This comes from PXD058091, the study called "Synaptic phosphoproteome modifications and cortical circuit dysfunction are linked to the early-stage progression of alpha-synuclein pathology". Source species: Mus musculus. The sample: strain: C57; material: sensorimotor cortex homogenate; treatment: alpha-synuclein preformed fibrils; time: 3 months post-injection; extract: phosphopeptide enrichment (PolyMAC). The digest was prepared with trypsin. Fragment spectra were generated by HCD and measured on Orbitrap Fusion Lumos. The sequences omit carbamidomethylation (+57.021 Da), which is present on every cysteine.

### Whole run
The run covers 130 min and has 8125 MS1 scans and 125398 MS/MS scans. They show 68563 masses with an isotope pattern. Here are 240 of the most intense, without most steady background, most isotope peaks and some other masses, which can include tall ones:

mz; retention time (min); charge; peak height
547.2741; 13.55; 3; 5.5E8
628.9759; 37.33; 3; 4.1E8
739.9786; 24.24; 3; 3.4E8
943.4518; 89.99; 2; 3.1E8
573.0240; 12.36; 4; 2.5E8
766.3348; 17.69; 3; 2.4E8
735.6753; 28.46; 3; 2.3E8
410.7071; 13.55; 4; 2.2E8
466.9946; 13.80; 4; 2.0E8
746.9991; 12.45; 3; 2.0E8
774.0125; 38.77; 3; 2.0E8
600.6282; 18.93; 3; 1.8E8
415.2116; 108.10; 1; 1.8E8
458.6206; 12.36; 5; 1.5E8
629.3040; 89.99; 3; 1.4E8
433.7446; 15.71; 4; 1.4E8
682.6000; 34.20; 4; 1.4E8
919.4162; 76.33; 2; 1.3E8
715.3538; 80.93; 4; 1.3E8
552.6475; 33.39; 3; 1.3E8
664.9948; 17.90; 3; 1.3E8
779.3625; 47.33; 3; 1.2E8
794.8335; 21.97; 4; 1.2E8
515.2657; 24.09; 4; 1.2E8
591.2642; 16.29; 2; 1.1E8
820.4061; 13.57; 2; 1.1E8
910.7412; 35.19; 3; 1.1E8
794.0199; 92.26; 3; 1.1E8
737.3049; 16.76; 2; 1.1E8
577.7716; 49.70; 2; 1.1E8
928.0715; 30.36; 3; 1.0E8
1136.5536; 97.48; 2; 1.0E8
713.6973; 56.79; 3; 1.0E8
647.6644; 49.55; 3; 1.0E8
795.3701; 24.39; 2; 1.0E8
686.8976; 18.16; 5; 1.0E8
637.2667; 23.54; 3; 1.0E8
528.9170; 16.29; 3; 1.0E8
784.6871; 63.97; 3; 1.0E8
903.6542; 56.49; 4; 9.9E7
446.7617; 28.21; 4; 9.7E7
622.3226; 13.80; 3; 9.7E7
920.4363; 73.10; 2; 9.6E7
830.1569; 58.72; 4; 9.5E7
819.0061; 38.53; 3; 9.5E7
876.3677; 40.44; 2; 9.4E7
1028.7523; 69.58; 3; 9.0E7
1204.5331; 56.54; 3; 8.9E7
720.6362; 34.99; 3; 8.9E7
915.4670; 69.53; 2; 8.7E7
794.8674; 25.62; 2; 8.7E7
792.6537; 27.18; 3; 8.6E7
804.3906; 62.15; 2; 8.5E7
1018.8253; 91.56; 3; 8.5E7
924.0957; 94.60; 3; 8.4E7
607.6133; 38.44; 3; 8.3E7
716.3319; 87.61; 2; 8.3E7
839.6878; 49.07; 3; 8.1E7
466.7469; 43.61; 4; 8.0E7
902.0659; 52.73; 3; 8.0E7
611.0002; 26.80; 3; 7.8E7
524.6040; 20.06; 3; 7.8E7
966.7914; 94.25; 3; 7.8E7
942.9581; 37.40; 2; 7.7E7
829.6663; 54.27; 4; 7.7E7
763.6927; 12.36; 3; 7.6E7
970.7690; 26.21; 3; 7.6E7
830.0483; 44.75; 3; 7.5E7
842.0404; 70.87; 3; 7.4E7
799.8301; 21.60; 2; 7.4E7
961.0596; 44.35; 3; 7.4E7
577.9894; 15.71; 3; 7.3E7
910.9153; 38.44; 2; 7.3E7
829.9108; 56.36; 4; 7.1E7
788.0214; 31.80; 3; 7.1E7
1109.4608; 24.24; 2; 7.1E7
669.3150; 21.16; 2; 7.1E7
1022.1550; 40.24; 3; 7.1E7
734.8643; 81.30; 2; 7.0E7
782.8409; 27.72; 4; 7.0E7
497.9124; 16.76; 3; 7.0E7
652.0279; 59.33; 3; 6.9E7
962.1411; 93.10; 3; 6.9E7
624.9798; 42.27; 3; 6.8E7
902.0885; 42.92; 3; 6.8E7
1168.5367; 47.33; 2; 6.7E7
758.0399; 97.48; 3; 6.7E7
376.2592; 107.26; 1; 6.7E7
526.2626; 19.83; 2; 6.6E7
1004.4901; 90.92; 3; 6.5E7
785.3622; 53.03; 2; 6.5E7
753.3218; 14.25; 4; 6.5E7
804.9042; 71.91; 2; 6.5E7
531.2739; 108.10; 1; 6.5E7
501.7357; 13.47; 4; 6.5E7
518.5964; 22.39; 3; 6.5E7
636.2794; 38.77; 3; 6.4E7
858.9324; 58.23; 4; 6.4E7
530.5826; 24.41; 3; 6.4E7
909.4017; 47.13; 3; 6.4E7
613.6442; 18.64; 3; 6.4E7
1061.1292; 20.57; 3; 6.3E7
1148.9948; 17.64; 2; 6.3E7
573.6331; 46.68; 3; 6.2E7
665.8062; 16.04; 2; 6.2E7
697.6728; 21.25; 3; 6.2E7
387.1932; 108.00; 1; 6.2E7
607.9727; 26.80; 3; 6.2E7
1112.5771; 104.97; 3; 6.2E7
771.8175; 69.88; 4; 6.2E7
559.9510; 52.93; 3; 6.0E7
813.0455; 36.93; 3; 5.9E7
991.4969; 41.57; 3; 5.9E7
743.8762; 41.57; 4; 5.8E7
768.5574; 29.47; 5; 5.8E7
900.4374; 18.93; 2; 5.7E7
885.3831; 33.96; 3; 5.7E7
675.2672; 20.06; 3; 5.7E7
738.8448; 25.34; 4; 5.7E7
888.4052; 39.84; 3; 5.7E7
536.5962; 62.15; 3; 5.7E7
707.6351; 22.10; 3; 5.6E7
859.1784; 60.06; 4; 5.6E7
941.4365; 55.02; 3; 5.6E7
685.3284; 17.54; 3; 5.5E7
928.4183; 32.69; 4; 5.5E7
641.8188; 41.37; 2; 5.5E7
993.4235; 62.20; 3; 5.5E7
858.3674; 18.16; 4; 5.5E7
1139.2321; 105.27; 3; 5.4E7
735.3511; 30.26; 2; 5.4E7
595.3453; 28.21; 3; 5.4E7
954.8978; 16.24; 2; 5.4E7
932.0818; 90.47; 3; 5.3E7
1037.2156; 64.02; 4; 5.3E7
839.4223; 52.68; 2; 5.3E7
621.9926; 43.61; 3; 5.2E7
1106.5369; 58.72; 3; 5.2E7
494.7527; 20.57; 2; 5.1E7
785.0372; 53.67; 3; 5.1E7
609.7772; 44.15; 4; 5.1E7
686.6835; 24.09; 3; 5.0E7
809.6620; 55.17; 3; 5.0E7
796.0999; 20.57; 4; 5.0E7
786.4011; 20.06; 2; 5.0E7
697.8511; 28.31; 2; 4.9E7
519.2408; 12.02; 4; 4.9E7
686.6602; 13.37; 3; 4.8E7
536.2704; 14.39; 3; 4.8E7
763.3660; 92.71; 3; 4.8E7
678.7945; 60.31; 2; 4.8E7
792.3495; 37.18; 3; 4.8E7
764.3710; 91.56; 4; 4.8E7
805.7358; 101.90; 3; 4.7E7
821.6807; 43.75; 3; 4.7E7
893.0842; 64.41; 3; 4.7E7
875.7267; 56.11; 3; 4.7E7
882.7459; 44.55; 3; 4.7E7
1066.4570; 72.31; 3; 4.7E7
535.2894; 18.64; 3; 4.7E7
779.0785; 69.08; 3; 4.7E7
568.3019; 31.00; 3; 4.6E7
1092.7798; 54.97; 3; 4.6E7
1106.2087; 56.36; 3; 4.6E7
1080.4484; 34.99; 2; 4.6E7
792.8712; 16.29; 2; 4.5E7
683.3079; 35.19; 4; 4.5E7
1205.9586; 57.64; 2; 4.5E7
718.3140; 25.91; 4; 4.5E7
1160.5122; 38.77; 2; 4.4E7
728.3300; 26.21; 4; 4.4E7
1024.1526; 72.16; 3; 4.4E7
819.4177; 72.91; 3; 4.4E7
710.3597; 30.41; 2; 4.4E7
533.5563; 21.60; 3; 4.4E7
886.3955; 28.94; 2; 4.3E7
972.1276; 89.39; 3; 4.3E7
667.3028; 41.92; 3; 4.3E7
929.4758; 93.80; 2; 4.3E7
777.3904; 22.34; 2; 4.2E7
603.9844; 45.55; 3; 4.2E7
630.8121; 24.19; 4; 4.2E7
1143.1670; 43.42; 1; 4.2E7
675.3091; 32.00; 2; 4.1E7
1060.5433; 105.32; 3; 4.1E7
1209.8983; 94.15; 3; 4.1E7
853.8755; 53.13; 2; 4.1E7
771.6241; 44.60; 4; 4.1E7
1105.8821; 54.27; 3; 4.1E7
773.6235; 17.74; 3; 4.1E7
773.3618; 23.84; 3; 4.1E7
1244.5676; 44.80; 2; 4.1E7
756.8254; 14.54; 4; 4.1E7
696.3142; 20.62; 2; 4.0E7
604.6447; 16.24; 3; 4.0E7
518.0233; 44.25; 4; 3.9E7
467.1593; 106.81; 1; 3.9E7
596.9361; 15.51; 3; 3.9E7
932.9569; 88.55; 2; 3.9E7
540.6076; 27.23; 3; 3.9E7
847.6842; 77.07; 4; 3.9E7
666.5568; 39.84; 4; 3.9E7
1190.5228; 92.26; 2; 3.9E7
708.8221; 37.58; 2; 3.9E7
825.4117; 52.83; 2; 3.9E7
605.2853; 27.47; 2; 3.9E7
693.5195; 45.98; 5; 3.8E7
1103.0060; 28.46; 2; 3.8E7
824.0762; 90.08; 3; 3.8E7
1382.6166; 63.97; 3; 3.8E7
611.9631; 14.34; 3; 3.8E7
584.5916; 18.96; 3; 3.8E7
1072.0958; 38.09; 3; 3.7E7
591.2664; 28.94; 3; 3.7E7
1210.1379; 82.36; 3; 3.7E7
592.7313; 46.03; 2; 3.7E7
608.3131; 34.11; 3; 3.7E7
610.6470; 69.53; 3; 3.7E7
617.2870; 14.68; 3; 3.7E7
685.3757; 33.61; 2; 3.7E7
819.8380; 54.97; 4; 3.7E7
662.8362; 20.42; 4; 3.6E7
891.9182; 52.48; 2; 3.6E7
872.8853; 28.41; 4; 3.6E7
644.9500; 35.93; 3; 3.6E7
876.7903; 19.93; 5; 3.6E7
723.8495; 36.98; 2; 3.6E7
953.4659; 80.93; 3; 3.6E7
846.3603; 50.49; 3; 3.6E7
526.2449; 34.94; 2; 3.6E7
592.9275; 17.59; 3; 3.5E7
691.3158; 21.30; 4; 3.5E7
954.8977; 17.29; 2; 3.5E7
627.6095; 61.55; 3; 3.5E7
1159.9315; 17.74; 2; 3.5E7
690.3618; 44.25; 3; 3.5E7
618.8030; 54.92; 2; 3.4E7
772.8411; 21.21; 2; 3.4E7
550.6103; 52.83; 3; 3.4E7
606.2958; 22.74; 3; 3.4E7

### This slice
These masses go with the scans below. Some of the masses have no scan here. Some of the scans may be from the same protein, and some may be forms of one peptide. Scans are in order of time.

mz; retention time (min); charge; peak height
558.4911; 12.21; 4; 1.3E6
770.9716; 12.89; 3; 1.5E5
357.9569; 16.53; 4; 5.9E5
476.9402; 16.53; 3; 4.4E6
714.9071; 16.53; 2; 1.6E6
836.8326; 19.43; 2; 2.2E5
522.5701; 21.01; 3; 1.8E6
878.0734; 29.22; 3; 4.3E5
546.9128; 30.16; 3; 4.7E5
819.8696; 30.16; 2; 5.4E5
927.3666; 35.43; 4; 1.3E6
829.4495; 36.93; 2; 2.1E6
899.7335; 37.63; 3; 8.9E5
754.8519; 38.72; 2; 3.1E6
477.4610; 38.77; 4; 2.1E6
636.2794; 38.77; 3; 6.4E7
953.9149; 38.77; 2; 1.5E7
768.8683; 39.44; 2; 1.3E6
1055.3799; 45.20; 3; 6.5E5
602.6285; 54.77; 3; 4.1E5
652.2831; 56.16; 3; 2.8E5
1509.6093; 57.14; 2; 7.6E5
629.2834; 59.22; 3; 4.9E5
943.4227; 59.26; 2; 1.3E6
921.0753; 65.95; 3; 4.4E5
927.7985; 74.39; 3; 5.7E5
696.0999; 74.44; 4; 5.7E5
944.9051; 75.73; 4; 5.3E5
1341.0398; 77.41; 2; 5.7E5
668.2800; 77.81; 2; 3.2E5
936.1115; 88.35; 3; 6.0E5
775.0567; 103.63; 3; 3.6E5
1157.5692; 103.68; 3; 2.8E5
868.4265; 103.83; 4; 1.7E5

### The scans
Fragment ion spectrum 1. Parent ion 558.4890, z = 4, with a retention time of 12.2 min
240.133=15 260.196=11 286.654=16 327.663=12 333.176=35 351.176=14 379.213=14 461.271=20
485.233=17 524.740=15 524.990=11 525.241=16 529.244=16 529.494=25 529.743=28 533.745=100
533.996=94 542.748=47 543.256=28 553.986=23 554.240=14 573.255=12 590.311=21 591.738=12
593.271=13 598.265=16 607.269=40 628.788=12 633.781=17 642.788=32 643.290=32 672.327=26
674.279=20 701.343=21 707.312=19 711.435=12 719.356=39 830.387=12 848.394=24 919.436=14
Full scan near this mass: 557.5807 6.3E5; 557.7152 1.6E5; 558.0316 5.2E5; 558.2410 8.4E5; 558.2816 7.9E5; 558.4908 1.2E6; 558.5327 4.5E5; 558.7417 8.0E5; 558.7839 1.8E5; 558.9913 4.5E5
Assignment: HFKS(ph)PTKESCSPSEADDTK (confidence 25%); HFKSPTKESCS(ph)PSEADDTK (confidence 10%); HFKSPTKESCSPS(ph)EADDTK (confidence 10%); HFKSPTKESCSPSEADDT(ph)K (confidence 10%)
Source protein: Voltage-gated inwardly rectifying potassium channel KCNH7 (Kcnh7, Q9ER47), if the peptide is right
Peaks accounted for under the best match: precursor-H3PO4^4+ at 533.996; precursor-H2O^4+ at 553.986; precursor-NH3^4+ at 554.240

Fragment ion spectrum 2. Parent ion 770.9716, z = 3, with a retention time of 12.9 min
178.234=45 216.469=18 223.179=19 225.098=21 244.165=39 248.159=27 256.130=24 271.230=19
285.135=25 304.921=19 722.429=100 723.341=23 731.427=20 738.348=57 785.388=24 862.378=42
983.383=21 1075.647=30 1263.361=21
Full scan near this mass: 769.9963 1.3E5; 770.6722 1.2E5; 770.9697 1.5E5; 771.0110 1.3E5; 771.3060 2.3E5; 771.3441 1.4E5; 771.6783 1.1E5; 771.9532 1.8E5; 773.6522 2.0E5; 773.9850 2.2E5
Assignment: HFKS(ph)PTKESCS(ph)PSEADDTK (confidence 35%); HFKS(ph)PTKES(ph)CSPSEADDTK (confidence 10%); HFKSPTKES(ph)CS(ph)PSEADDTK (confidence 5%)
Source protein: Voltage-gated inwardly rectifying potassium channel KCNH7 (Kcnh7, Q9ER47), if the peptide is right
Peaks accounted for under the best match: y8 at 862.378; y2 at 248.159; b2 at 285.135; b17-H3PO4^2+ at 983.383

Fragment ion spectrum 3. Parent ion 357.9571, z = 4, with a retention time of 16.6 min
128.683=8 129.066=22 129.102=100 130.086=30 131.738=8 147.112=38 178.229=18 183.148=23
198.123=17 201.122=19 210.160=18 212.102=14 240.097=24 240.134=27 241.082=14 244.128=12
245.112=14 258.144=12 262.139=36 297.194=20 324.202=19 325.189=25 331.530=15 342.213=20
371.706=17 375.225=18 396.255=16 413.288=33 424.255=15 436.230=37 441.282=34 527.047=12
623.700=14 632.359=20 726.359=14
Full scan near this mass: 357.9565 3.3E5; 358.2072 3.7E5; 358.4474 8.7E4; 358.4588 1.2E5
Assignment: KVNVVEQEKIDK (confidence 99%)
Source protein: Alpha-enolase (Eno1, P17182)
Peaks accounted for: y1-H2O at 129.102; y1 at 147.112; y7-H2O^2+ at 436.230; y2 at 262.139; b4 at 441.282; a4 at 413.288; y1-NH3 at 130.086; int. EK-H2O at 240.134; b3-NH3 at 325.189; y5 at 632.359; b3 at 342.213; b3-H2O at 324.202; y3 at 375.225; b2-H2O at 210.160; y6-H2O^2+ at 371.706; b4-NH3 at 424.255; y2-NH3 at 245.112; y2-H2O at 244.128; int. EK at 258.144

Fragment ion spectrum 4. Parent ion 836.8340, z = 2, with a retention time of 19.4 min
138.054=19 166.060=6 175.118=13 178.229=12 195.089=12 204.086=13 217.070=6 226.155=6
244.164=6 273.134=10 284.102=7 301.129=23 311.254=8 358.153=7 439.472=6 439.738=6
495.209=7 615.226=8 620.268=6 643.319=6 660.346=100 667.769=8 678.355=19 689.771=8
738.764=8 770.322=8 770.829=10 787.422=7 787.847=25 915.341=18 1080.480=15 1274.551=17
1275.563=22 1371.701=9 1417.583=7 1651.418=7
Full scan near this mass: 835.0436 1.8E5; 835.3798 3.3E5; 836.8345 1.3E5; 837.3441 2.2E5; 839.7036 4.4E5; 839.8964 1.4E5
Assignment: YHGHSMSDPGVS(ph)YR (confidence 60%); YHGHSMS(ph)DPGVSYR (confidence 20%); YHGHS(ph)MSDPGVSYR (confidence 10%)
Source protein: Pyruvate dehydrogenase E1 component subunit alpha, somatic form, mitochondrial (Pdha1, P35486)
Peaks accounted for under the best match: y6-H3PO4 at 660.346; precursor-H3PO4^2+ at 787.847; b2 at 301.129; y12-H3PO4 isotope at 1275.563; b8 at 915.341; y12-H3PO4 at 1274.551; y10-H3PO4 at 1080.480; y1 at 175.118; int. HG at 195.089; a2 at 273.134; b4 at 495.209; b3 at 358.153

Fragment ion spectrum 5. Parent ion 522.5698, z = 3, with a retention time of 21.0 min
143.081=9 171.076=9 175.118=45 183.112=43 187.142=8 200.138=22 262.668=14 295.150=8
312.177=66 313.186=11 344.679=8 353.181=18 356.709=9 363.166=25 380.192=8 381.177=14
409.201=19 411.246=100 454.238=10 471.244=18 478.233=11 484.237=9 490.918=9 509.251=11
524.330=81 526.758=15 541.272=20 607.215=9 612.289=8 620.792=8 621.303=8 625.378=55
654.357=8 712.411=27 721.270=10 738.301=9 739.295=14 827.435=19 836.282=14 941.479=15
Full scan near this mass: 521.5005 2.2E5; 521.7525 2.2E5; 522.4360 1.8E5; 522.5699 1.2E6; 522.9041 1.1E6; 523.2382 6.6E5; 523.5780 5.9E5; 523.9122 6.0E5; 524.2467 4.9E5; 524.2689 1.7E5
Assignment: QVS(ph)TENDSTLVHR (confidence 75%); QVST(ph)ENDSTLVHR (confidence 20%)
Source protein: E3 ubiquitin-protein ligase MYCBP2 (Mycbp2, Q7TPH6)
Peaks accounted for under the best match: y3 at 411.246; y4 at 524.330; y2 at 312.177; y5 at 625.378; y1 at 175.118; y6 at 712.411; a2 at 200.138; y7 at 827.435; y8^2+ at 471.244; y8 at 941.479; y9-H2O^2+ at 526.758; y4^2+ at 262.668; b7-H2O at 836.282; y6^2+ at 356.709; b5-H2O at 607.215; y2-NH3 at 295.150

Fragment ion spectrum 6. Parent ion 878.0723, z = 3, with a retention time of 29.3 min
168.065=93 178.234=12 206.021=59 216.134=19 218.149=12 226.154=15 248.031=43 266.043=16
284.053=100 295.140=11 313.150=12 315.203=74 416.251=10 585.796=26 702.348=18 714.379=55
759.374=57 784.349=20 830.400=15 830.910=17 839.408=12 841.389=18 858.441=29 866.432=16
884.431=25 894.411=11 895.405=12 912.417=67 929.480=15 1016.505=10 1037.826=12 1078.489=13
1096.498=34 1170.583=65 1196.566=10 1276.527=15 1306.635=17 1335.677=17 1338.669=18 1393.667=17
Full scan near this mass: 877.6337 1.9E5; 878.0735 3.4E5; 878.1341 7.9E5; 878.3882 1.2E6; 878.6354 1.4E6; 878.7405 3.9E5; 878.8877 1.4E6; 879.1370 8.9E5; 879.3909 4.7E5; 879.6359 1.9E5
Assignment: (ac)-ASGS(ph)AGKPTGEAASPAPGSAVGGASSQPR (confidence 35%); (ac)-ASGSAGKPTGEAAS(ph)PAPGSAVGGASSQPR (confidence 25%); (ac)-AS(ph)GSAGKPTGEAASPAPGSAVGGASSQPR (confidence 15%); (ac)-ASGSAGKPT(ph)GEAASPAPGSAVGGASSQPR (confidence 10%)
Source protein: Talin rod domain-containing protein 1 (Tlnrd1, Q9ERE8)
Peaks accounted for under the best match: y13 at 1170.583; y8 at 759.374; y9 at 858.441; y13^2+ at 585.796; y7 at 702.348; y15 at 1338.669; y10 at 929.480; b14-H2O at 1276.527; int. SQP at 313.150; int. SQP-H2O at 295.140; y11 at 1016.505; b14-H3PO4 at 1196.566

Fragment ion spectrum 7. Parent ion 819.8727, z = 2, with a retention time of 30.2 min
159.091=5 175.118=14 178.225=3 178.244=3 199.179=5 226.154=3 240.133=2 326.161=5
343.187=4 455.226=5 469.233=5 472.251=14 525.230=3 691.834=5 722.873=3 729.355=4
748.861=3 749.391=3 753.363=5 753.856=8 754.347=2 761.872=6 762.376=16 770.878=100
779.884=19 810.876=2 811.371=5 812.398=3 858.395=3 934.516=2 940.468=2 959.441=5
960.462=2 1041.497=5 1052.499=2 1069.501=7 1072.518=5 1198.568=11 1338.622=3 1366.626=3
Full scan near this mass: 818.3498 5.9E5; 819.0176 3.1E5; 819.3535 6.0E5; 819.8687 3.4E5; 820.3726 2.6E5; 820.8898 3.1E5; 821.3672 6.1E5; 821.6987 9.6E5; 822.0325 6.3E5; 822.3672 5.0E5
Assignment: WRGS(ph)LTEQEPAER (confidence 90%)
Source protein: Protein phosphatase 1 regulatory subunit 12B (Ppp1r12b, Q8BG95)
Peaks accounted for: precursor-H3PO4^2+ at 770.878; y1 at 175.118; y4 at 472.251; y11-H3PO4 at 1198.568; b9-H3PO4 at 1069.501; b2-NH3 at 326.161; y4-NH3 at 455.226; b4-H3PO4 at 469.233; y8 at 959.441; Imm-W at 159.091; y9 at 1072.518; y6 at 729.355; b2 at 343.187; b7-H3PO4 at 812.398; b12-H3PO4 at 1366.626; y7 at 858.395; b8-H3PO4 at 940.468

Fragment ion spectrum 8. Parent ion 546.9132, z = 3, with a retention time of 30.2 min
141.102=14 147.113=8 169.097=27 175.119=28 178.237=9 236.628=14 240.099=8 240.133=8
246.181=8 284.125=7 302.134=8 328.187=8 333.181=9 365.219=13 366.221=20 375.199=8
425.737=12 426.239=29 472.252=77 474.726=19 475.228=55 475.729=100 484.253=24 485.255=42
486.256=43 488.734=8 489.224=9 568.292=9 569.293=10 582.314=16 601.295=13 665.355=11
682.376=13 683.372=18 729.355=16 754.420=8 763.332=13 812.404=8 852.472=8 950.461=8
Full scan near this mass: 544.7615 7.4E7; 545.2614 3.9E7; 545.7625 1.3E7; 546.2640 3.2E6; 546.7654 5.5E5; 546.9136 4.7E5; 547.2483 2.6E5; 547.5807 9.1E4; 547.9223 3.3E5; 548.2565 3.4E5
Same neutral mass as scan 7, at another charge and at about the same time. The peaks in common include that scan's y1, y4 and y6.
Assignment: WRGS(ph)LTEQEPAER (confidence 95%)
Source protein: Protein phosphatase 1 regulatory subunit 12B (Ppp1r12b, Q8BG95)
Peaks accounted for: y4 at 472.252; y1 at 175.119; b5-H3PO4 at 582.314; y6 at 729.355; y4^2+ at 236.628; b6-H2O at 763.332; y5 at 601.295; y3 at 375.199; b7-H3PO4 at 812.404

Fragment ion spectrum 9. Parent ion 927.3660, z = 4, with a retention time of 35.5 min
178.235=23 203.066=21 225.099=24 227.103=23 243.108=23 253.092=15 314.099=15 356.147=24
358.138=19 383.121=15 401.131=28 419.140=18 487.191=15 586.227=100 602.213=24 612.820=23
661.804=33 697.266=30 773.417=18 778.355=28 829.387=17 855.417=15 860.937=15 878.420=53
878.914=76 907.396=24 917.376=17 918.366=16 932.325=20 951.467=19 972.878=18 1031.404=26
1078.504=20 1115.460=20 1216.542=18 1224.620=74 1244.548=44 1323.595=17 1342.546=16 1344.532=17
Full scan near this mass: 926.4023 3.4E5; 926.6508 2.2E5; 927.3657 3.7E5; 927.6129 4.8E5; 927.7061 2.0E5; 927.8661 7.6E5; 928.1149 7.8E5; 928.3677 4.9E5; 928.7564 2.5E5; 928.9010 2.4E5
Assignment: S(ph)KAQKENSMEEPEEMDSQDAETTNTTEPMDHS (confidence 35%); SKAQKENS(ph)MEEPEEMDSQDAETTNTTEPMDHS (confidence 20%)
Source protein: Deubiquitinating protein VCPIP1 (Vcpip1, Q8CDG3), if the peptide is right
Peaks accounted for under the best match: y5 at 586.227; b11-H3PO4 at 1244.548; y6-H2O at 697.266; y9 at 1031.404; y2-H2O at 225.099; int. PEEMD at 602.213; int. EEP at 356.147; y2 at 243.108; y3 at 358.138; y8 at 917.376; y12-H2O at 1344.532; b11 at 1342.546; b8-H3PO4 at 855.417

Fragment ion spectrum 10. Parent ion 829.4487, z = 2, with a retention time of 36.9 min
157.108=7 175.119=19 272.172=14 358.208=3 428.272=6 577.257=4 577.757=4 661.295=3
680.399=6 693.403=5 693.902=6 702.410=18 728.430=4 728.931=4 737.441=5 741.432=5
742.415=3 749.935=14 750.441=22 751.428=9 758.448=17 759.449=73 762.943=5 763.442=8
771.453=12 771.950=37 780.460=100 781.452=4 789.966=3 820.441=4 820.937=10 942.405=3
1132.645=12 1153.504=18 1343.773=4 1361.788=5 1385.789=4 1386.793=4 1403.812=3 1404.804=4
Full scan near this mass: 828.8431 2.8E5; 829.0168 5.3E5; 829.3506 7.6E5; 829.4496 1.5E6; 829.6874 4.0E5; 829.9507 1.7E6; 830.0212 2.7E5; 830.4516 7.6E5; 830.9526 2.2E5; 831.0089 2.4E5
Assignment: RPPVVVNLSTS(ph)PRR (confidence 50%); RPPVVVNLS(ph)TSPRR (confidence 5%)
Source protein: Apical junction component 1 homolog (Ajm1, A2AJA9), if the peptide is right
Peaks accounted for under the best match: precursor-H3PO4^2+ at 780.460; y1 at 175.119; y13-H3PO4^2+ at 702.410; b11-H3PO4 at 1132.645; precursor-NH3^2+ at 820.937; y1-H2O at 157.108; b13-H3PO4^2+ isotope at 693.902; y3 at 428.272; b13-H3PO4^2+ at 693.403; b13-H3PO4 isotope at 1386.793; y4-H2O at 577.257; b13-H3PO4 at 1385.789; precursor-H2O^2+ at 820.441; y13-H3PO4 isotope at 1404.804; y13-H3PO4 at 1403.812

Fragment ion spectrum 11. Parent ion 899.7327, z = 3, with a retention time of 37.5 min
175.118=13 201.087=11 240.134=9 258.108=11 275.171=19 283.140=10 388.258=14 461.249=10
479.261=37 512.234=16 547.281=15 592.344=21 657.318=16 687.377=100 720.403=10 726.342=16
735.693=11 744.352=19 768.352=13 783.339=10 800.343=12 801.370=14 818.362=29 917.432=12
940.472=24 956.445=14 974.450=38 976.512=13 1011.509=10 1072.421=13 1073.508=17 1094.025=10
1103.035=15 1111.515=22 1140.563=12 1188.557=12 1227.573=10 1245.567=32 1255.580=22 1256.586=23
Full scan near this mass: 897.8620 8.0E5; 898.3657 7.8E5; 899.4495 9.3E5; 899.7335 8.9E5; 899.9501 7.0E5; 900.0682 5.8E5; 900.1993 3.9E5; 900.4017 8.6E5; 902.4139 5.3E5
Assignment: KEEQAASPVAEDVGDVGVSS(ph)DDEKR (confidence 55%); KEEQAASPVAEDVGDVGVS(ph)SDDEKR (confidence 40%)
Source protein: Phosphatidate phosphatase LPIN2 (Lpin2, Q99PI5)
Peaks accounted for under the best match: y9-H3PO4 at 974.450; y12-H3PO4 at 1245.567; y7-H3PO4 at 818.362; b9 at 940.472; b12 isotope at 1256.586; b12 at 1255.580; b7 at 744.352; y10-H3PO4 at 1073.508; b6 at 657.318; int. PVAED at 512.234; b7-H2O at 726.342; y4 at 547.281; y1 at 175.118; y9 at 1072.421; b11 at 1140.563; y11-H3PO4 at 1188.557; y8-H3PO4 at 917.432; int. EQ at 258.108; int. AE at 201.087; b10 at 1011.509; b2-H2O at 240.134

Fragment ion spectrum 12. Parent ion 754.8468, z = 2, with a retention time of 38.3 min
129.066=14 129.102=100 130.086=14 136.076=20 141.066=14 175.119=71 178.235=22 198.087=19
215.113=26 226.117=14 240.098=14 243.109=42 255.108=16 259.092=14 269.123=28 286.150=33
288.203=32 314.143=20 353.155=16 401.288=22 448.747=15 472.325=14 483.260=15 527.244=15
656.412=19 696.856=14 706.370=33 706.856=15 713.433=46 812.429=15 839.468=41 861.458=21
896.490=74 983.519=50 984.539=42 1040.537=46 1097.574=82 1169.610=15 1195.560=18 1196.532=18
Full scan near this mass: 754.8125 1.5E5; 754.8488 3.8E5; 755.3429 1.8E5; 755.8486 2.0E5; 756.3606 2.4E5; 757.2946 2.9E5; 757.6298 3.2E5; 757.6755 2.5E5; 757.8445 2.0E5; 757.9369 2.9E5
Assignment: AGGGAGGSGGS(ph)GPSAILR (confidence 99%)
Source protein: Voltage-dependent calcium channel gamma-8 subunit (Cacng8, Q8VHW2)
Peaks accounted for: y13-H3PO4 at 1097.574; y10-H3PO4 at 896.490; y1 at 175.119; y11-H3PO4 at 983.519; y12-H3PO4 at 1040.537; y7 at 713.433; b4 at 243.109; y9-H3PO4 at 839.468; a5 at 286.150; y2 at 288.203; a4 at 215.113; y3 at 401.288; b5 at 314.143; y6 at 656.412; y13 at 1195.560; b6-H2O at 353.155; y10-H3PO4^2+ at 448.747; y4 at 472.325; b2 at 129.066

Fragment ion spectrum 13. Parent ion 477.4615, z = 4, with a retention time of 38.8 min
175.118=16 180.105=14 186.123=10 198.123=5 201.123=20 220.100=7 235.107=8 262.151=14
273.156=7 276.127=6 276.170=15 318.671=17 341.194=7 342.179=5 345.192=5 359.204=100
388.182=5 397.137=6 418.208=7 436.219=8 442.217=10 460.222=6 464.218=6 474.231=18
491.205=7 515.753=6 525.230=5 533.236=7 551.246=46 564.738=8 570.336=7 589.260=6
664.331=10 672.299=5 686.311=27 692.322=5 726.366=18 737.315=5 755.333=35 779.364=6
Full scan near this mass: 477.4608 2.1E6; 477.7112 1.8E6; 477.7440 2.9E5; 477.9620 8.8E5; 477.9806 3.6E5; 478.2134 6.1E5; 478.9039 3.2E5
Assignment: SGKYDLDFKS(ph)PDDPSR (confidence 99%)
Source protein: Alpha-enolase (Eno1, P17182)
Peaks accounted for: y3 at 359.204; b5 at 551.246; y7-H3PO4 at 755.333; y6 at 686.311; y4 at 474.231; y1 at 175.118; int. FK at 276.170; y2 at 262.151; y3^2+ at 180.105; y8-H3PO4^2+ at 442.217; int. GK at 186.123; b6 at 664.331; b4 at 436.219; y9^2+ at 564.738; b4-H2O at 418.208; y3-H2O at 341.194; b5-H2O at 533.236; y8^2+ at 491.205; b3 at 273.156; b5^2+ at 276.127; y5 at 589.260; y9-H3PO4^2+ at 515.753; b7 at 779.364; y3-NH3 at 342.179

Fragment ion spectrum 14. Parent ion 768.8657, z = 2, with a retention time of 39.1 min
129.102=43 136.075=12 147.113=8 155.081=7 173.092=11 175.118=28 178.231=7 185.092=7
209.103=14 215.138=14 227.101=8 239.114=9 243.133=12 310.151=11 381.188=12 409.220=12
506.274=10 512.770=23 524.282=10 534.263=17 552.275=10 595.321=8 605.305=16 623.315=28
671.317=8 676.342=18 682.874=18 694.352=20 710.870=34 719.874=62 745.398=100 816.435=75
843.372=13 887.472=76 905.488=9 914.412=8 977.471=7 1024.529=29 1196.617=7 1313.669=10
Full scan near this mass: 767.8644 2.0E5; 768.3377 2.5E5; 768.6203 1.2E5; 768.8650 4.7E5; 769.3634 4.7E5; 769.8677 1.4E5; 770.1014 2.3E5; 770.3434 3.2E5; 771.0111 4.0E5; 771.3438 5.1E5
Assignment: ELATHAAPLGS(ph)YAR (confidence 99%)
Source protein: Apical junction component 1 homolog (Ajm1, A2AJA9)
Peaks accounted for: y7-H3PO4 at 745.398; y9-H3PO4 at 887.472; y8-H3PO4 at 816.435; precursor-H3PO4^2+ at 719.874; y10-H3PO4 at 1024.529; b6 at 623.315; y1 at 175.118; y10-H3PO4^2+ at 512.770; b7 at 694.352; b7-H2O at 676.342; b5-H2O at 534.263; b6-H2O at 605.305; int. HA at 209.103; a2 at 215.138; y7 at 843.372; b2 at 243.133; Imm-Y at 136.075; y3 at 409.220; int. ATHA at 381.188; int. AT at 173.092; int. ATH at 310.151; b5 at 552.275; a5 at 524.282; int. TH at 239.114; y8 at 914.412; a6 at 595.321; int. AT-H2O at 155.081; y12-H3PO4 at 1196.617

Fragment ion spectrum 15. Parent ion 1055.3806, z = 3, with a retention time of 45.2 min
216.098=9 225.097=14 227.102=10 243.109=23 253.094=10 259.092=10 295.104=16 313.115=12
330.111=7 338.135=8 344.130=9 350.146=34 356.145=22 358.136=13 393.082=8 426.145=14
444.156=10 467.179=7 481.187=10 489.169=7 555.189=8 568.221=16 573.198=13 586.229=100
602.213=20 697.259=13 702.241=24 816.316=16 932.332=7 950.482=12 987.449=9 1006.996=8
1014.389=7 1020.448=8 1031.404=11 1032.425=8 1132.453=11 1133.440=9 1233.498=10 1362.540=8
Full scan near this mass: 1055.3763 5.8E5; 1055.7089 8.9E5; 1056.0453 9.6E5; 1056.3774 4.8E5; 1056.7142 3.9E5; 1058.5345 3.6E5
Assignment: ENS(ph)MEEPEEMDSQDAETTNTTEPMDHS (confidence 65%); ENSMEEPEEMDS(ph)QDAETTNTTEPMDHS (confidence 35%)
Source protein: Deubiquitinating protein VCPIP1 (Vcpip1, Q8CDG3)
Peaks accounted for under the best match: y5 at 586.229; b6-H3PO4 at 702.241; y2 at 243.109; int. EEP at 356.145; int. PEEMD at 602.213; y7 at 816.316; y5-H2O at 568.221; y2-H2O at 225.097; y3 at 358.136; b5-H3PO4 at 573.198; y6-H2O at 697.259; b3-H3PO4 at 313.115; y9 at 1031.404; y10 at 1132.453; int. EP at 227.102; int. PMDH at 481.187; y11 at 1233.498; b4-H3PO4 at 444.156; int. DH at 253.094; int. EE at 259.092; a2 at 216.098; int. EEP-H2O at 338.135; b3-H2O at 393.082; y12 at 1362.540; y9-NH3 at 1014.389; y4 at 489.169

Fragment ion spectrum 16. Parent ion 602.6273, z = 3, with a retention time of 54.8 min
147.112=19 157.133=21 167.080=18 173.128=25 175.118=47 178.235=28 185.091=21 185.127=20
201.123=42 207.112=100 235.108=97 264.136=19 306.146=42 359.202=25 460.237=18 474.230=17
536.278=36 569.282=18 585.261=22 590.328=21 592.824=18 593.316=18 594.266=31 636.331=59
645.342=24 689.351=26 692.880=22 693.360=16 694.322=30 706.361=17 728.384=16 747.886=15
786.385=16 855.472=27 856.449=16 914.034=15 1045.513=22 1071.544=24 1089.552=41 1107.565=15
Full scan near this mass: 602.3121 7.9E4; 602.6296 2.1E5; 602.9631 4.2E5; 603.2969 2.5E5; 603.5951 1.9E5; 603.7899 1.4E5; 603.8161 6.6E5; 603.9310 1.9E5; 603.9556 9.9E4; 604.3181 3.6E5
Assignment: YAALSLSETS(ph)LTEKGR (confidence 40%); YAALSLSET(ph)SLTEKGR (confidence 35%); YAALSLS(ph)ETSLTEKGR (confidence 10%)
Source protein: Apical junction component 1 homolog (Ajm1, A2AJA9)
Peaks accounted for under the best match: a2 at 207.112; b2 at 235.108; y1 at 175.118; b3 at 306.146; int. LS at 201.123; y10-H3PO4 at 1089.552; y10^2+ at 594.266; y12^2+ at 694.322; int. LS-CO at 173.128; y12-H3PO4^2+ at 645.342; y10-H2O^2+ at 585.261; y5 at 590.328; int. AL-CO at 157.133; int. AL at 185.127; y14^2+ at 786.385

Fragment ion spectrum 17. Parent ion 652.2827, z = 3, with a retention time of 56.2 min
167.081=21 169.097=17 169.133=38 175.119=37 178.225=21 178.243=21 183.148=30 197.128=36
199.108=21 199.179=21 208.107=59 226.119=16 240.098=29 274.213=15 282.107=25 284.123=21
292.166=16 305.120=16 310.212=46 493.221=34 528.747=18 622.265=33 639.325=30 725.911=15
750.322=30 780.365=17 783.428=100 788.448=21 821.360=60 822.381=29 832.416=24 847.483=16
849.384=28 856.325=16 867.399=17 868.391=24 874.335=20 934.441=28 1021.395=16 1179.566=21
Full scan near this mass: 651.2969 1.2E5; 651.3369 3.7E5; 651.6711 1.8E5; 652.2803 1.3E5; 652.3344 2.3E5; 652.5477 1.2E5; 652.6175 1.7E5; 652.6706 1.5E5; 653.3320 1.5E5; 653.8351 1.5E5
Assignment: KTS(ph)DFNTFLAQEGCTR (confidence 45%); KT(ph)SDFNTFLAQEGCTR (confidence 40%)
Source protein: Cysteine and histidine-rich domain-containing protein 1 (Chordc1, Q9D1P4)
Peaks accounted for under the best match: y7 at 821.360; y1 at 175.119; y4 at 493.221; y5 at 622.265; y6 at 750.322; y8 at 934.441; b7 at 874.335; b8 at 1021.395; b7-H2O at 856.325

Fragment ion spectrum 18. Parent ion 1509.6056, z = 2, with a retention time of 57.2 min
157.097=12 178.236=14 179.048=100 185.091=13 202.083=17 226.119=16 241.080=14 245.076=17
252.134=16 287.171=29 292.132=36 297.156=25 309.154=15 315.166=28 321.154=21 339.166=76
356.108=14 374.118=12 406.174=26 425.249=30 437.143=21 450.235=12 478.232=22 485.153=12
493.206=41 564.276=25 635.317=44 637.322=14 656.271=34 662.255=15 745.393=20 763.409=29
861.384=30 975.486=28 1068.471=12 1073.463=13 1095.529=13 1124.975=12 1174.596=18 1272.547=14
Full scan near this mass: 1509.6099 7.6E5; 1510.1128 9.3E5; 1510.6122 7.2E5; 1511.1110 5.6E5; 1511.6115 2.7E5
Assignment: SPAT(ph)PQAKPDGAAGMAAEEEEDEYSGGLC (confidence 75%); S(ph)PATPQAKPDGAAGMAAEEEEDEYSGGLC (confidence 15%)
Source protein: Gamma-soluble NSF attachment protein (Napg, Q9CWZ7)
Peaks accounted for under the best match: y1 at 179.048; b4-H3PO4 at 339.166; b7-H3PO4 at 635.317; y5 at 493.206; y2 at 292.132; y6 at 656.271; b8 at 861.384; int. PQAK at 425.249; b8-H3PO4 at 763.409; b10-H3PO4 at 975.486; int. SGGL at 315.166; y4 at 406.174; int. PQA at 297.156; b6-H3PO4 at 564.276; b4 at 437.143; int. SGG at 202.083; int. ED at 245.076; int. PQ at 226.119; b6 at 662.255; int. EED-H2O at 356.108; b13 at 1272.547; b2 at 185.091; b10 at 1073.463; int. EED at 374.118; a2 at 157.097

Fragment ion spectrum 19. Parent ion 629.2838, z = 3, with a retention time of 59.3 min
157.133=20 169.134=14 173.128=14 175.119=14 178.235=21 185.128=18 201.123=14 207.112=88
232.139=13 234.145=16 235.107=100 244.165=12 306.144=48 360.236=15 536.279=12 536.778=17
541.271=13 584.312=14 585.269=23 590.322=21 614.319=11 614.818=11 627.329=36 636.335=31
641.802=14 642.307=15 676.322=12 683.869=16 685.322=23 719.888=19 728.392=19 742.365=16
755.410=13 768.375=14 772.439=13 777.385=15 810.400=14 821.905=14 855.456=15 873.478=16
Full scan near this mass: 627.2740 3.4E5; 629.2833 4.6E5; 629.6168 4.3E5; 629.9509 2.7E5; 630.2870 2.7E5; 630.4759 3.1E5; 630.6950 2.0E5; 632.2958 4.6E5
Assignment: YAALSLS(ph)ETS(ph)LTEKGR (confidence 80%); YAALSLS(ph)ET(ph)SLTEKGR (confidence 10%)
Source protein: Apical junction component 1 homolog (Ajm1, A2AJA9)
Peaks accounted for under the best match: b2 at 235.107; a2 at 207.112; b3 at 306.144; y10-H3PO4^2+ at 585.269; y12-H3PO4^2+ at 685.322; y5 at 590.322; int. AL-CO at 157.133; int. AL at 185.128; y8-H3PO4 at 873.478; y14-H3PO4^2+ at 777.385; y3 at 360.236; y11-H3PO4^2+ isotope at 642.307; y1 at 175.119; int. LS-CO at 173.128; int. LS at 201.123; y11-H3PO4^2+ at 641.802; y2 at 232.139

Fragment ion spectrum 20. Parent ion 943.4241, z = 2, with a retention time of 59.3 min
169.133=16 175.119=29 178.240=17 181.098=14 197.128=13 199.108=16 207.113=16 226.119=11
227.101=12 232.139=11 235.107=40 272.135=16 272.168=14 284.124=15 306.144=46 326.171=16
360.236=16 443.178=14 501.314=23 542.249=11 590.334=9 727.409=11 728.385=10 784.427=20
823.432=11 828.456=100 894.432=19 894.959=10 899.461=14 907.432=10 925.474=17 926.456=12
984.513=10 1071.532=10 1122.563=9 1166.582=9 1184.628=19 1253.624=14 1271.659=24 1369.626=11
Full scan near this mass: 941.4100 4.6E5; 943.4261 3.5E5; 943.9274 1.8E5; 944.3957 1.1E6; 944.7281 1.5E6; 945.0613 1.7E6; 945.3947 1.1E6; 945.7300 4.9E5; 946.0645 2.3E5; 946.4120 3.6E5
Assignment: YAALSLS(ph)ETS(ph)LTEKGR (confidence 35%); YAALSLS(ph)ET(ph)SLTEKGR (confidence 15%); YAALSLSET(ph)S(ph)LTEKGR (confidence 15%); YAALS(ph)LSETS(ph)LTEKGR (confidence 10%)
Source protein: Apical junction component 1 homolog (Ajm1, A2AJA9), if the peptide is right
Peaks accounted for under the best match: b3 at 306.144; b2 at 235.107; y1 at 175.119; precursor-H3PO4^2+ at 894.432; a2 at 207.113; y3 at 360.236; y12-H3PO4 at 1369.626; y2 at 232.139

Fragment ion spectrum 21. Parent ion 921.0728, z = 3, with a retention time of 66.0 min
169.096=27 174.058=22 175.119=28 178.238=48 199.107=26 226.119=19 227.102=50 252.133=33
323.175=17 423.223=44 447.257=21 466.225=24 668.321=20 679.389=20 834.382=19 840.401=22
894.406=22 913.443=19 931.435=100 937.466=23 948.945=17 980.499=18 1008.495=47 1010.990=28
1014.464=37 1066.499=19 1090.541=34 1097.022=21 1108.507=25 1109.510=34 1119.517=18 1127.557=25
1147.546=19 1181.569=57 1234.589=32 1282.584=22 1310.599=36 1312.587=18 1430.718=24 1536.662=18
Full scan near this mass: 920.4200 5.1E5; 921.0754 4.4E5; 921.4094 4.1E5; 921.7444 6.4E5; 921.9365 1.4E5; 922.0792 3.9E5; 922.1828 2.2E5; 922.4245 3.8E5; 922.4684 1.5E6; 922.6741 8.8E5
Assignment: (ac)-MEPATAPRPDMAPELT(ph)PEEEQATK (confidence 90%)
Source protein: Tyrosine-protein phosphatase non-receptor type 9 (Ptpn9, O35239)
Peaks accounted for: y8 at 931.435; y9-H3PO4 at 1014.464; b12 at 1310.599; b10 isotope at 1109.510; y18-H3PO4^2+ at 1010.990; b10 at 1108.507; y10-H3PO4 at 1127.557; y8^2+ at 466.225; b1 at 174.058; a12 at 1282.584; y4 at 447.257; y20-H3PO4^2+ at 1097.022; int. PRPDMA at 668.321; y8-H2O at 913.443; y7 at 834.382; b14 at 1536.662

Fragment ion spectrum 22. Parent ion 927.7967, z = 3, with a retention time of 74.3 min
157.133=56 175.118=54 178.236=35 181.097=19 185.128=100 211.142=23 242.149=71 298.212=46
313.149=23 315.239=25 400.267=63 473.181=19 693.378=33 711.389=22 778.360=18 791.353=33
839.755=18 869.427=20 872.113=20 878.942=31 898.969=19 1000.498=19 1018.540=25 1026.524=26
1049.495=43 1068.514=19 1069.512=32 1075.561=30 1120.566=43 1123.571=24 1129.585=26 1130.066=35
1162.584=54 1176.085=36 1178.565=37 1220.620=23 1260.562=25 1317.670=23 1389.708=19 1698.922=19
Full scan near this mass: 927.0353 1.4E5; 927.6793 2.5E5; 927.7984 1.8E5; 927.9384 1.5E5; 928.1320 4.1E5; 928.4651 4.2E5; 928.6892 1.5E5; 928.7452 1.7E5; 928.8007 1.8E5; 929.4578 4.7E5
Assignment: ALIQPSQCSPLVNISGPLDHSS(ph)PKR (confidence 80%); ALIQPSQCSPLVNISGPLDHS(ph)SPKR (confidence 10%)
Source protein: Voltage-gated inwardly rectifying potassium channel KCNH7 (Kcnh7, Q9ER47)
Peaks accounted for under the best match: b2 at 185.128; int. IQ at 242.149; y3 at 400.267; a2 at 157.133; y11-H3PO4 at 1162.584; y1 at 175.118; b3 at 298.212; y21^2+ at 1178.565; y6 at 791.353; y6-H3PO4 at 693.378; y10-H3PO4 at 1075.561; y11 at 1260.562; y9-H3PO4 at 1018.540; int. QPS at 313.149; int. PL at 211.142; y13-H3PO4 at 1389.708; int. PSQC at 473.181; y16-H3PO4 at 1698.922

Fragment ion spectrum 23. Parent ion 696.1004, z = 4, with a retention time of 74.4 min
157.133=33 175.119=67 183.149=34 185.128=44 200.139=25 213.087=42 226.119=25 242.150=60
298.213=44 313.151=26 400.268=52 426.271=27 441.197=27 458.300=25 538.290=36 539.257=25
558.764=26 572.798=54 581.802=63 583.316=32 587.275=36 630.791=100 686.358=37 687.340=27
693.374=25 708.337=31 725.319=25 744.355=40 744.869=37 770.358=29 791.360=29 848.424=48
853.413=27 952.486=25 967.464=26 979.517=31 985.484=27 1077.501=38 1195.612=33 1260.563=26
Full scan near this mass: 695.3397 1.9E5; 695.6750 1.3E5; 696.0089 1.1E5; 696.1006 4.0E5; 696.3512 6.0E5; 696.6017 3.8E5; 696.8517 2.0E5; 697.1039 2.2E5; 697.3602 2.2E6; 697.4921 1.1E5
Assignment: ALIQPSQCSPLVNISGPLDHSS(ph)PKR (confidence 75%); ALIQPSQCSPLVNISGPLDHS(ph)SPKR (confidence 20%)
Source protein: Voltage-gated inwardly rectifying potassium channel KCNH7 (Kcnh7, Q9ER47)
Peaks accounted for under the best match: y11^2+ at 630.791; y1 at 175.119; y11-H3PO4^2+ at 581.802; int. IQ at 242.150; y3 at 400.268; b2 at 185.128; b3 at 298.213; y13^2+ at 744.355; y19-H2O^2+ at 1077.501; y10-H3PO4^2+ at 538.290; y10^2+ at 587.275; a2 at 157.133; b11 at 1195.612; y6 at 791.360; y12^2+ at 687.340; b4 at 426.271; b9 at 985.484; b9-H2O at 967.464; int. QPS at 313.151; y9^2+ at 558.764; y11 at 1260.563; y6-H3PO4 at 693.374; int. QP at 226.119

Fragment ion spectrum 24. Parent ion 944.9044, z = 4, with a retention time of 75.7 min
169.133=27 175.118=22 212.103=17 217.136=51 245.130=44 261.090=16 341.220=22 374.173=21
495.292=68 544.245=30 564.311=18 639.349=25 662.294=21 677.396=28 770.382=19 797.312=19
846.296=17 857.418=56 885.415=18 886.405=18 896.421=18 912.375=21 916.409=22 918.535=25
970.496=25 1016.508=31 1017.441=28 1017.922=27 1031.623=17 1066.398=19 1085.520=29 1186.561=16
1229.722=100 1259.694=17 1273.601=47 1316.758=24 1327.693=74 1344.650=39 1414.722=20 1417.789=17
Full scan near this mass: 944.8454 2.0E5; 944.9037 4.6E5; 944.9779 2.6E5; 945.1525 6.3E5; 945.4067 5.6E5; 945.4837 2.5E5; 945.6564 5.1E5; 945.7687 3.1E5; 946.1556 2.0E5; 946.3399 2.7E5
Assignment: SSSRGSSEAS(ph)PSRDAS(ph)PGGPGGPGFASTDISMYTLSR (confidence 20%); S(ph)SSRGSSEAS(ph)PSRDASPGGPGGPGFASTDISMYTLSR (confidence 10%); SSSRGS(ph)SEAS(ph)PSRDASPGGPGGPGFASTDISMYTLSR (confidence 5%); SSS(ph)RGSSEAS(ph)PSRDASPGGPGGPGFASTDISMYTLSR (confidence 5%)
Source protein: Voltage-dependent calcium channel gamma-8 subunit (Cacng8, Q8VHW2), if the peptide is right
Peaks accounted for under the best match: y7 at 857.418; y11 at 1273.601; y12 at 1344.650; b6-H2O at 544.245; y9 at 1085.520; y5 at 639.349; y8 at 970.496; y1 at 175.118; y6 at 770.382; b22^2+ at 1066.398; b16-H2O^2+ at 846.296; int. PGG at 212.103; y10 at 1186.561

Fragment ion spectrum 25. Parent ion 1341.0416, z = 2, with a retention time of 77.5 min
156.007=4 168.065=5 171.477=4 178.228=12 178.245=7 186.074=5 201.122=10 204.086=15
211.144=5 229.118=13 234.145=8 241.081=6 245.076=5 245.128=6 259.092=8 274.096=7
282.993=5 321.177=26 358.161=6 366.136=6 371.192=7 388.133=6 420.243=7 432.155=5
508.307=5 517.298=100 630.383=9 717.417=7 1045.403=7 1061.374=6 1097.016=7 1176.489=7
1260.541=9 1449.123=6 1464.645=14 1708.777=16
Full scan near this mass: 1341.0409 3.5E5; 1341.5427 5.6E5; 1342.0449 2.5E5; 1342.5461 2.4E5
Assignment: VEEEDTGDPFGFDS(ph)DDESLPVSSK (confidence 90%); VEEEDTGDPFGFDSDDES(ph)LPVSSK (confidence 5%)
Source protein: Wings apart-like protein homolog (Wapl, Q65Z40)
Peaks accounted for under the best match: y5 at 517.298; y3 at 321.177; y16-H3PO4 at 1708.777; y14-H3PO4 at 1464.645; b2 at 229.118; a2 at 201.122; y6 at 630.383; int. EE at 259.092; y2 at 234.145; y7 at 717.417; y4 at 420.243; int. PVSS at 371.192; int. EE-H2O at 241.081; b3 at 358.161; int. EEE at 388.133; int. PF at 245.128; int. ED at 245.076; int. LP at 211.144

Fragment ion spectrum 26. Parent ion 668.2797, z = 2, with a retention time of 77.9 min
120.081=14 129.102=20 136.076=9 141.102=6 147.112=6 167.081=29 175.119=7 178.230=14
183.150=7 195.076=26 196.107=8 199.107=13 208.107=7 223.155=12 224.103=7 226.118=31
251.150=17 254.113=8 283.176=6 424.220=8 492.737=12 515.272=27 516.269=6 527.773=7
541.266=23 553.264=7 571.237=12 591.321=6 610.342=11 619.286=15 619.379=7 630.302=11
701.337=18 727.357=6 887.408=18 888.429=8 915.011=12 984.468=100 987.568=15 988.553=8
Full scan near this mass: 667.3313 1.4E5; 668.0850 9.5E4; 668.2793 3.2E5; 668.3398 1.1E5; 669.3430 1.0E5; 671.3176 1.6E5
Assignment: SS(ph)PPWADWGPR (confidence 80%); S(ph)SPPWADWGPR (confidence 20%)
Source protein: Apical junction component 1 homolog (Ajm1, A2AJA9)
Peaks accounted for under the best match: y8 at 984.468; y4 at 515.272; y9^2+ at 541.266; y7 at 887.408; y6 at 701.337; precursor-H3PO4^2+ at 619.286; y8^2+ at 492.737; y5 at 630.302; b3-H3PO4 at 254.113; y1 at 175.119

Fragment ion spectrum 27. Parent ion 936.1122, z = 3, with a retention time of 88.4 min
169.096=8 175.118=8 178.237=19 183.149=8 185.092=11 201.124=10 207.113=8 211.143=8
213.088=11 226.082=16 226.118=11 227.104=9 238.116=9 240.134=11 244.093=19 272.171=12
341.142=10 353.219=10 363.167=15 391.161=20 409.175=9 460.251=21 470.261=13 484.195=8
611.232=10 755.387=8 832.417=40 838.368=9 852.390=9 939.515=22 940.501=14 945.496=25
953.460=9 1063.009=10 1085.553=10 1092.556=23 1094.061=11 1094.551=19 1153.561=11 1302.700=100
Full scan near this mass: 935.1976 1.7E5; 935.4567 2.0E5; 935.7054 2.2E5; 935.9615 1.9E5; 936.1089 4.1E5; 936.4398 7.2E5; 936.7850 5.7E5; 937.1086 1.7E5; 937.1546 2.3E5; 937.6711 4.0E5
Assignment: SSSFISS(ph)IDDEQKPLFLGTVDSTPR (confidence 45%); SSSFIS(ph)SIDDEQKPLFLGTVDSTPR (confidence 35%)
Source protein: Voltage-gated inwardly rectifying potassium channel KCNH7 (Kcnh7, Q9ER47)
Peaks accounted for under the best match: y12 at 1302.700; y8 at 832.417; y9 at 945.496; y10 at 1092.556; y4 at 460.251; b4-H2O at 391.161; b3-H2O at 244.093; y2 at 272.171; y20-H3PO4^2+ at 1094.061; int. IS at 201.124; b4 at 409.175; int. PL at 211.143; int. PL-CO at 183.149; y1 at 175.118

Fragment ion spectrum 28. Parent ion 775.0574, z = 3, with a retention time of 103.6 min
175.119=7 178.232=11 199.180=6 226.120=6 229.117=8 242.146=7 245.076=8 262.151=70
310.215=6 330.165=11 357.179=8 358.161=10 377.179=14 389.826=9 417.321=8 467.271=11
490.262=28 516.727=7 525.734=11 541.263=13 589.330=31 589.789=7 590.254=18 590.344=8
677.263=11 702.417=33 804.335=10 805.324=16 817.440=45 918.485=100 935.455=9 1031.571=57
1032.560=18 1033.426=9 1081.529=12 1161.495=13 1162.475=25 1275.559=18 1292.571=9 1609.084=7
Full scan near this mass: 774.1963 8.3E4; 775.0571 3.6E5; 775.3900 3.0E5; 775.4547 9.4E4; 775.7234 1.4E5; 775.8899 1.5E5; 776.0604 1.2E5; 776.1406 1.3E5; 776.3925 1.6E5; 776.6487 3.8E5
Assignment: QRS(ph)LEQLDELITDLVIDSR (confidence 99%)
Source protein: Apical junction component 1 homolog (Ajm1, A2AJA9)
Peaks accounted for: y8 at 918.485; y2 at 262.151; y9 at 1031.571; y7 at 817.440; y6 at 702.417; y5 at 589.330; y4 at 490.262; b9-NH3 at 1162.475; b9^2+ at 590.254; b10-NH3 at 1275.559; b6-NH3 at 805.324; y3 at 377.179; b9-H3PO4^2+ at 541.263; b9-H2O at 1161.495; b9-H3PO4 at 1081.529; int. ITD at 330.165; b8^2+ at 525.734; b5-NH3 at 677.263; b4-H3PO4 at 467.271; int. LDE at 358.161; b6-H2O at 804.335; b8-NH3 at 1033.426; int. DE at 245.076; int. QLD at 357.179; int. LD at 229.117; b8-H2O^2+ at 516.727; y1 at 175.119

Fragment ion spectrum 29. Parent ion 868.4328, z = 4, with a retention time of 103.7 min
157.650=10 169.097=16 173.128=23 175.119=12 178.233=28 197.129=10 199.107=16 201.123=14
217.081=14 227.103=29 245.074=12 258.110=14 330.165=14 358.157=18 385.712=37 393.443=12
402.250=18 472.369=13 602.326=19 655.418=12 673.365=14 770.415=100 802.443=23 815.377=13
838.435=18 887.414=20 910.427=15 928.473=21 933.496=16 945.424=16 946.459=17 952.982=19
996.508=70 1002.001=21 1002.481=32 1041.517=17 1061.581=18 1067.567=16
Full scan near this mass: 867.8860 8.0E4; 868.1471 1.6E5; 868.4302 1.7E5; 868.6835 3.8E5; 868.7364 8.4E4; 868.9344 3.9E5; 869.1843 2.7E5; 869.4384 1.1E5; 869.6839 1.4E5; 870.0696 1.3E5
Assignment: SLEQLDELITDLVIDSRS(ph)PAQAPEPAAEGLGR (confidence 75%); SLEQLDELITDLVIDS(ph)RSPAQAPEPAAEGLGR (confidence 15%)
Source protein: Apical junction component 1 homolog (Ajm1, A2AJA9)
Peaks accounted for under the best match: y8 at 770.415; y10 at 996.508; y8^2+ at 385.712; int. PE at 227.103; a2 at 173.128; b8 at 928.473; y20-H3PO4^2+ at 1002.001; y17^2+ at 887.414; y6 at 602.326; y4 at 402.250; y17-H3PO4^2+ at 838.435; int. PA at 169.097; y11 at 1067.567; int. PE-CO at 199.107; int. EQ at 258.110; b3 at 330.165; b2 at 201.123; y7 at 673.365; int. TD at 217.081; b7 at 815.377; y1 at 175.119

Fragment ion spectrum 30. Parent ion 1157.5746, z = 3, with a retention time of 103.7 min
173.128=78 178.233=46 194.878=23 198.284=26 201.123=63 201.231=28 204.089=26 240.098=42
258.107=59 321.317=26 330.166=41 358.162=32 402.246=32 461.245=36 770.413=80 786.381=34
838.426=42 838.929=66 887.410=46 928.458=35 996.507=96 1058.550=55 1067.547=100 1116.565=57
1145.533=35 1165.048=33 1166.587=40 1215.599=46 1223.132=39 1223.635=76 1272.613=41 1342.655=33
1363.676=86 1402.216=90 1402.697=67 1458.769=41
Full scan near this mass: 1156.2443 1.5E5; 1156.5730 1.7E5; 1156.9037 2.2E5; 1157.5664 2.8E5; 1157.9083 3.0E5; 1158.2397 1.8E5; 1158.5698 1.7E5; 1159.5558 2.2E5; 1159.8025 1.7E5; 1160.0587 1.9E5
Assignment: SLEQLDELITDLVIDSRS(ph)PAQAPEPAAEGLGR (confidence 75%); SLEQLDELITDLVIDS(ph)RSPAQAPEPAAEGLGR (confidence 15%)
Source protein: Apical junction component 1 homolog (Ajm1, A2AJA9)
Peaks accounted for under the best match: y11 at 1067.547; y10 at 996.507; y14 at 1363.676; y8 at 770.413; a2 at 173.128; y24-H3PO4^2+ isotope at 1223.635; y17-H3PO4^2+ isotope at 838.929; b2 at 201.123; int. EQ at 258.107; y21-H3PO4^2+ at 1058.550; y23^2+ at 1215.599; y17^2+ at 887.410; int. EQ-H2O at 240.098; y17-H3PO4^2+ at 838.426; b3 at 330.166; y23-H3PO4^2+ at 1166.587; y24-H3PO4^2+ at 1223.132; b8 at 928.458; y22^2+ at 1165.048; b24-NH3^2+ at 1342.655; y4 at 402.246; int. LDE at 358.162

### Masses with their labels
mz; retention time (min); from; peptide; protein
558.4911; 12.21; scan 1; HFKS(ph)PTKESCSPSEADDTK (only a guess); Kcnh7, if the peptide is right
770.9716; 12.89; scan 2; HFKS(ph)PTKESCS(ph)PSEADDTK (only a guess); Kcnh7, if the peptide is right
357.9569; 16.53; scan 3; KVNVVEQEKIDK; Eno1
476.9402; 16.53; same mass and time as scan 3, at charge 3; KVNVVEQEKIDK; Eno1
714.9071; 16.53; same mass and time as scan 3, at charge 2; KVNVVEQEKIDK; Eno1
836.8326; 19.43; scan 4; YHGHSMSDPGVS(ph)YR (site uncertain); Pdha1
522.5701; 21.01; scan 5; QVS(ph)TENDSTLVHR (site uncertain); Mycbp2
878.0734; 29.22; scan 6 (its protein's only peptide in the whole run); (ac)-ASGS(ph)AGKPTGEAASPAPGSAVGGASSQPR (site uncertain); Tlnrd1 (rests on one peptide)
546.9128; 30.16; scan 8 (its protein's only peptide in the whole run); WRGS(ph)LTEQEPAER; Ppp1r12b (rests on one peptide)
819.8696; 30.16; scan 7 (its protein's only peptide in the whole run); WRGS(ph)LTEQEPAER; Ppp1r12b (rests on one peptide)
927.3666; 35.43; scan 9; S(ph)KAQKENSMEEPEEMDSQDAETTNTTEPMDHS (only a guess); Vcpip1, if the peptide is right
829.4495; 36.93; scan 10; RPPVVVNLSTS(ph)PRR (only a guess); Ajm1, if the peptide is right
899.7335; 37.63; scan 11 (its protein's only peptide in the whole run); KEEQAASPVAEDVGDVGVSS(ph)DDEKR (site uncertain); Lpin2 (rests on one peptide)
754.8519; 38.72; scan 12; AGGGAGGSGGS(ph)GPSAILR; Cacng8
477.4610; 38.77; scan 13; SGKYDLDFKS(ph)PDDPSR; Eno1
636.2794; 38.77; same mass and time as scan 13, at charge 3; SGKYDLDFKS(ph)PDDPSR; Eno1
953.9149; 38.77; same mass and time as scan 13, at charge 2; SGKYDLDFKS(ph)PDDPSR; Eno1
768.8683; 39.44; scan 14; ELATHAAPLGS(ph)YAR; Ajm1
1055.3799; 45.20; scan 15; ENS(ph)MEEPEEMDSQDAETTNTTEPMDHS (site uncertain); Vcpip1
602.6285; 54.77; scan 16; YAALSLSETS(ph)LTEKGR (site uncertain); Ajm1
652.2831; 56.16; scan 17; KTS(ph)DFNTFLAQEGCTR (site uncertain); Chordc1
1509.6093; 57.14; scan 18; SPAT(ph)PQAKPDGAAGMAAEEEEDEYSGGLC (site uncertain); Napg
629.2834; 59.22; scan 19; YAALSLS(ph)ETS(ph)LTEKGR (site uncertain); Ajm1
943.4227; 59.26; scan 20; YAALSLS(ph)ETS(ph)LTEKGR (only a guess); Ajm1, if the peptide is right
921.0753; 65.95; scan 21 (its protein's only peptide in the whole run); (ac)-MEPATAPRPDMAPELT(ph)PEEEQATK; Ptpn9 (rests on one peptide)
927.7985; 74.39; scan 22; ALIQPSQCSPLVNISGPLDHSS(ph)PKR (site uncertain); Kcnh7
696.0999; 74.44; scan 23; ALIQPSQCSPLVNISGPLDHSS(ph)PKR (site uncertain); Kcnh7
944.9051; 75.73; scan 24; SSSRGSSEAS(ph)PSRDAS(ph)PGGPGGPGFASTDISMYTLSR (only a guess); Cacng8, if the peptide is right
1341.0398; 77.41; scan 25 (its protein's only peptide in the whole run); VEEEDTGDPFGFDS(ph)DDESLPVSSK (site uncertain); Wapl (rests on one peptide)
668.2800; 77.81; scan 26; SS(ph)PPWADWGPR (site uncertain); Ajm1
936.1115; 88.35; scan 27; SSSFISS(ph)IDDEQKPLFLGTVDSTPR (site uncertain); Kcnh7
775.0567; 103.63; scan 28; QRS(ph)LEQLDELITDLVIDSR; Ajm1
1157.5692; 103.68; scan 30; SLEQLDELITDLVIDSRS(ph)PAQAPEPAAEGLGR (site uncertain); Ajm1
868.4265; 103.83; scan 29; SLEQLDELITDLVIDSRS(ph)PAQAPEPAAEGLGR (site uncertain); Ajm1

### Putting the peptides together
- Scans 3 and 13: 2 peptides of Alpha-enolase (Eno1, P17182). These scans cover residues 81-92 and 254-269 of its 434 residues.
- Scans 14, 16, 19, 26, 28, 29 and 30: 5 peptides of Apical junction component 1 homolog (Ajm1, A2AJA9). These scans cover residues 397-407, 503-518, 574-607 and 784-797 of its 974 residues. Scans 10 and 20 may belong here too.
- Scans 22, 23 and 27: 2 peptides of Voltage-gated inwardly rectifying potassium channel KCNH7 (Kcnh7, Q9ER47). These scans cover residues 218-242 and 933-957 of its 1195 residues. Scans 1 and 2 may belong here too.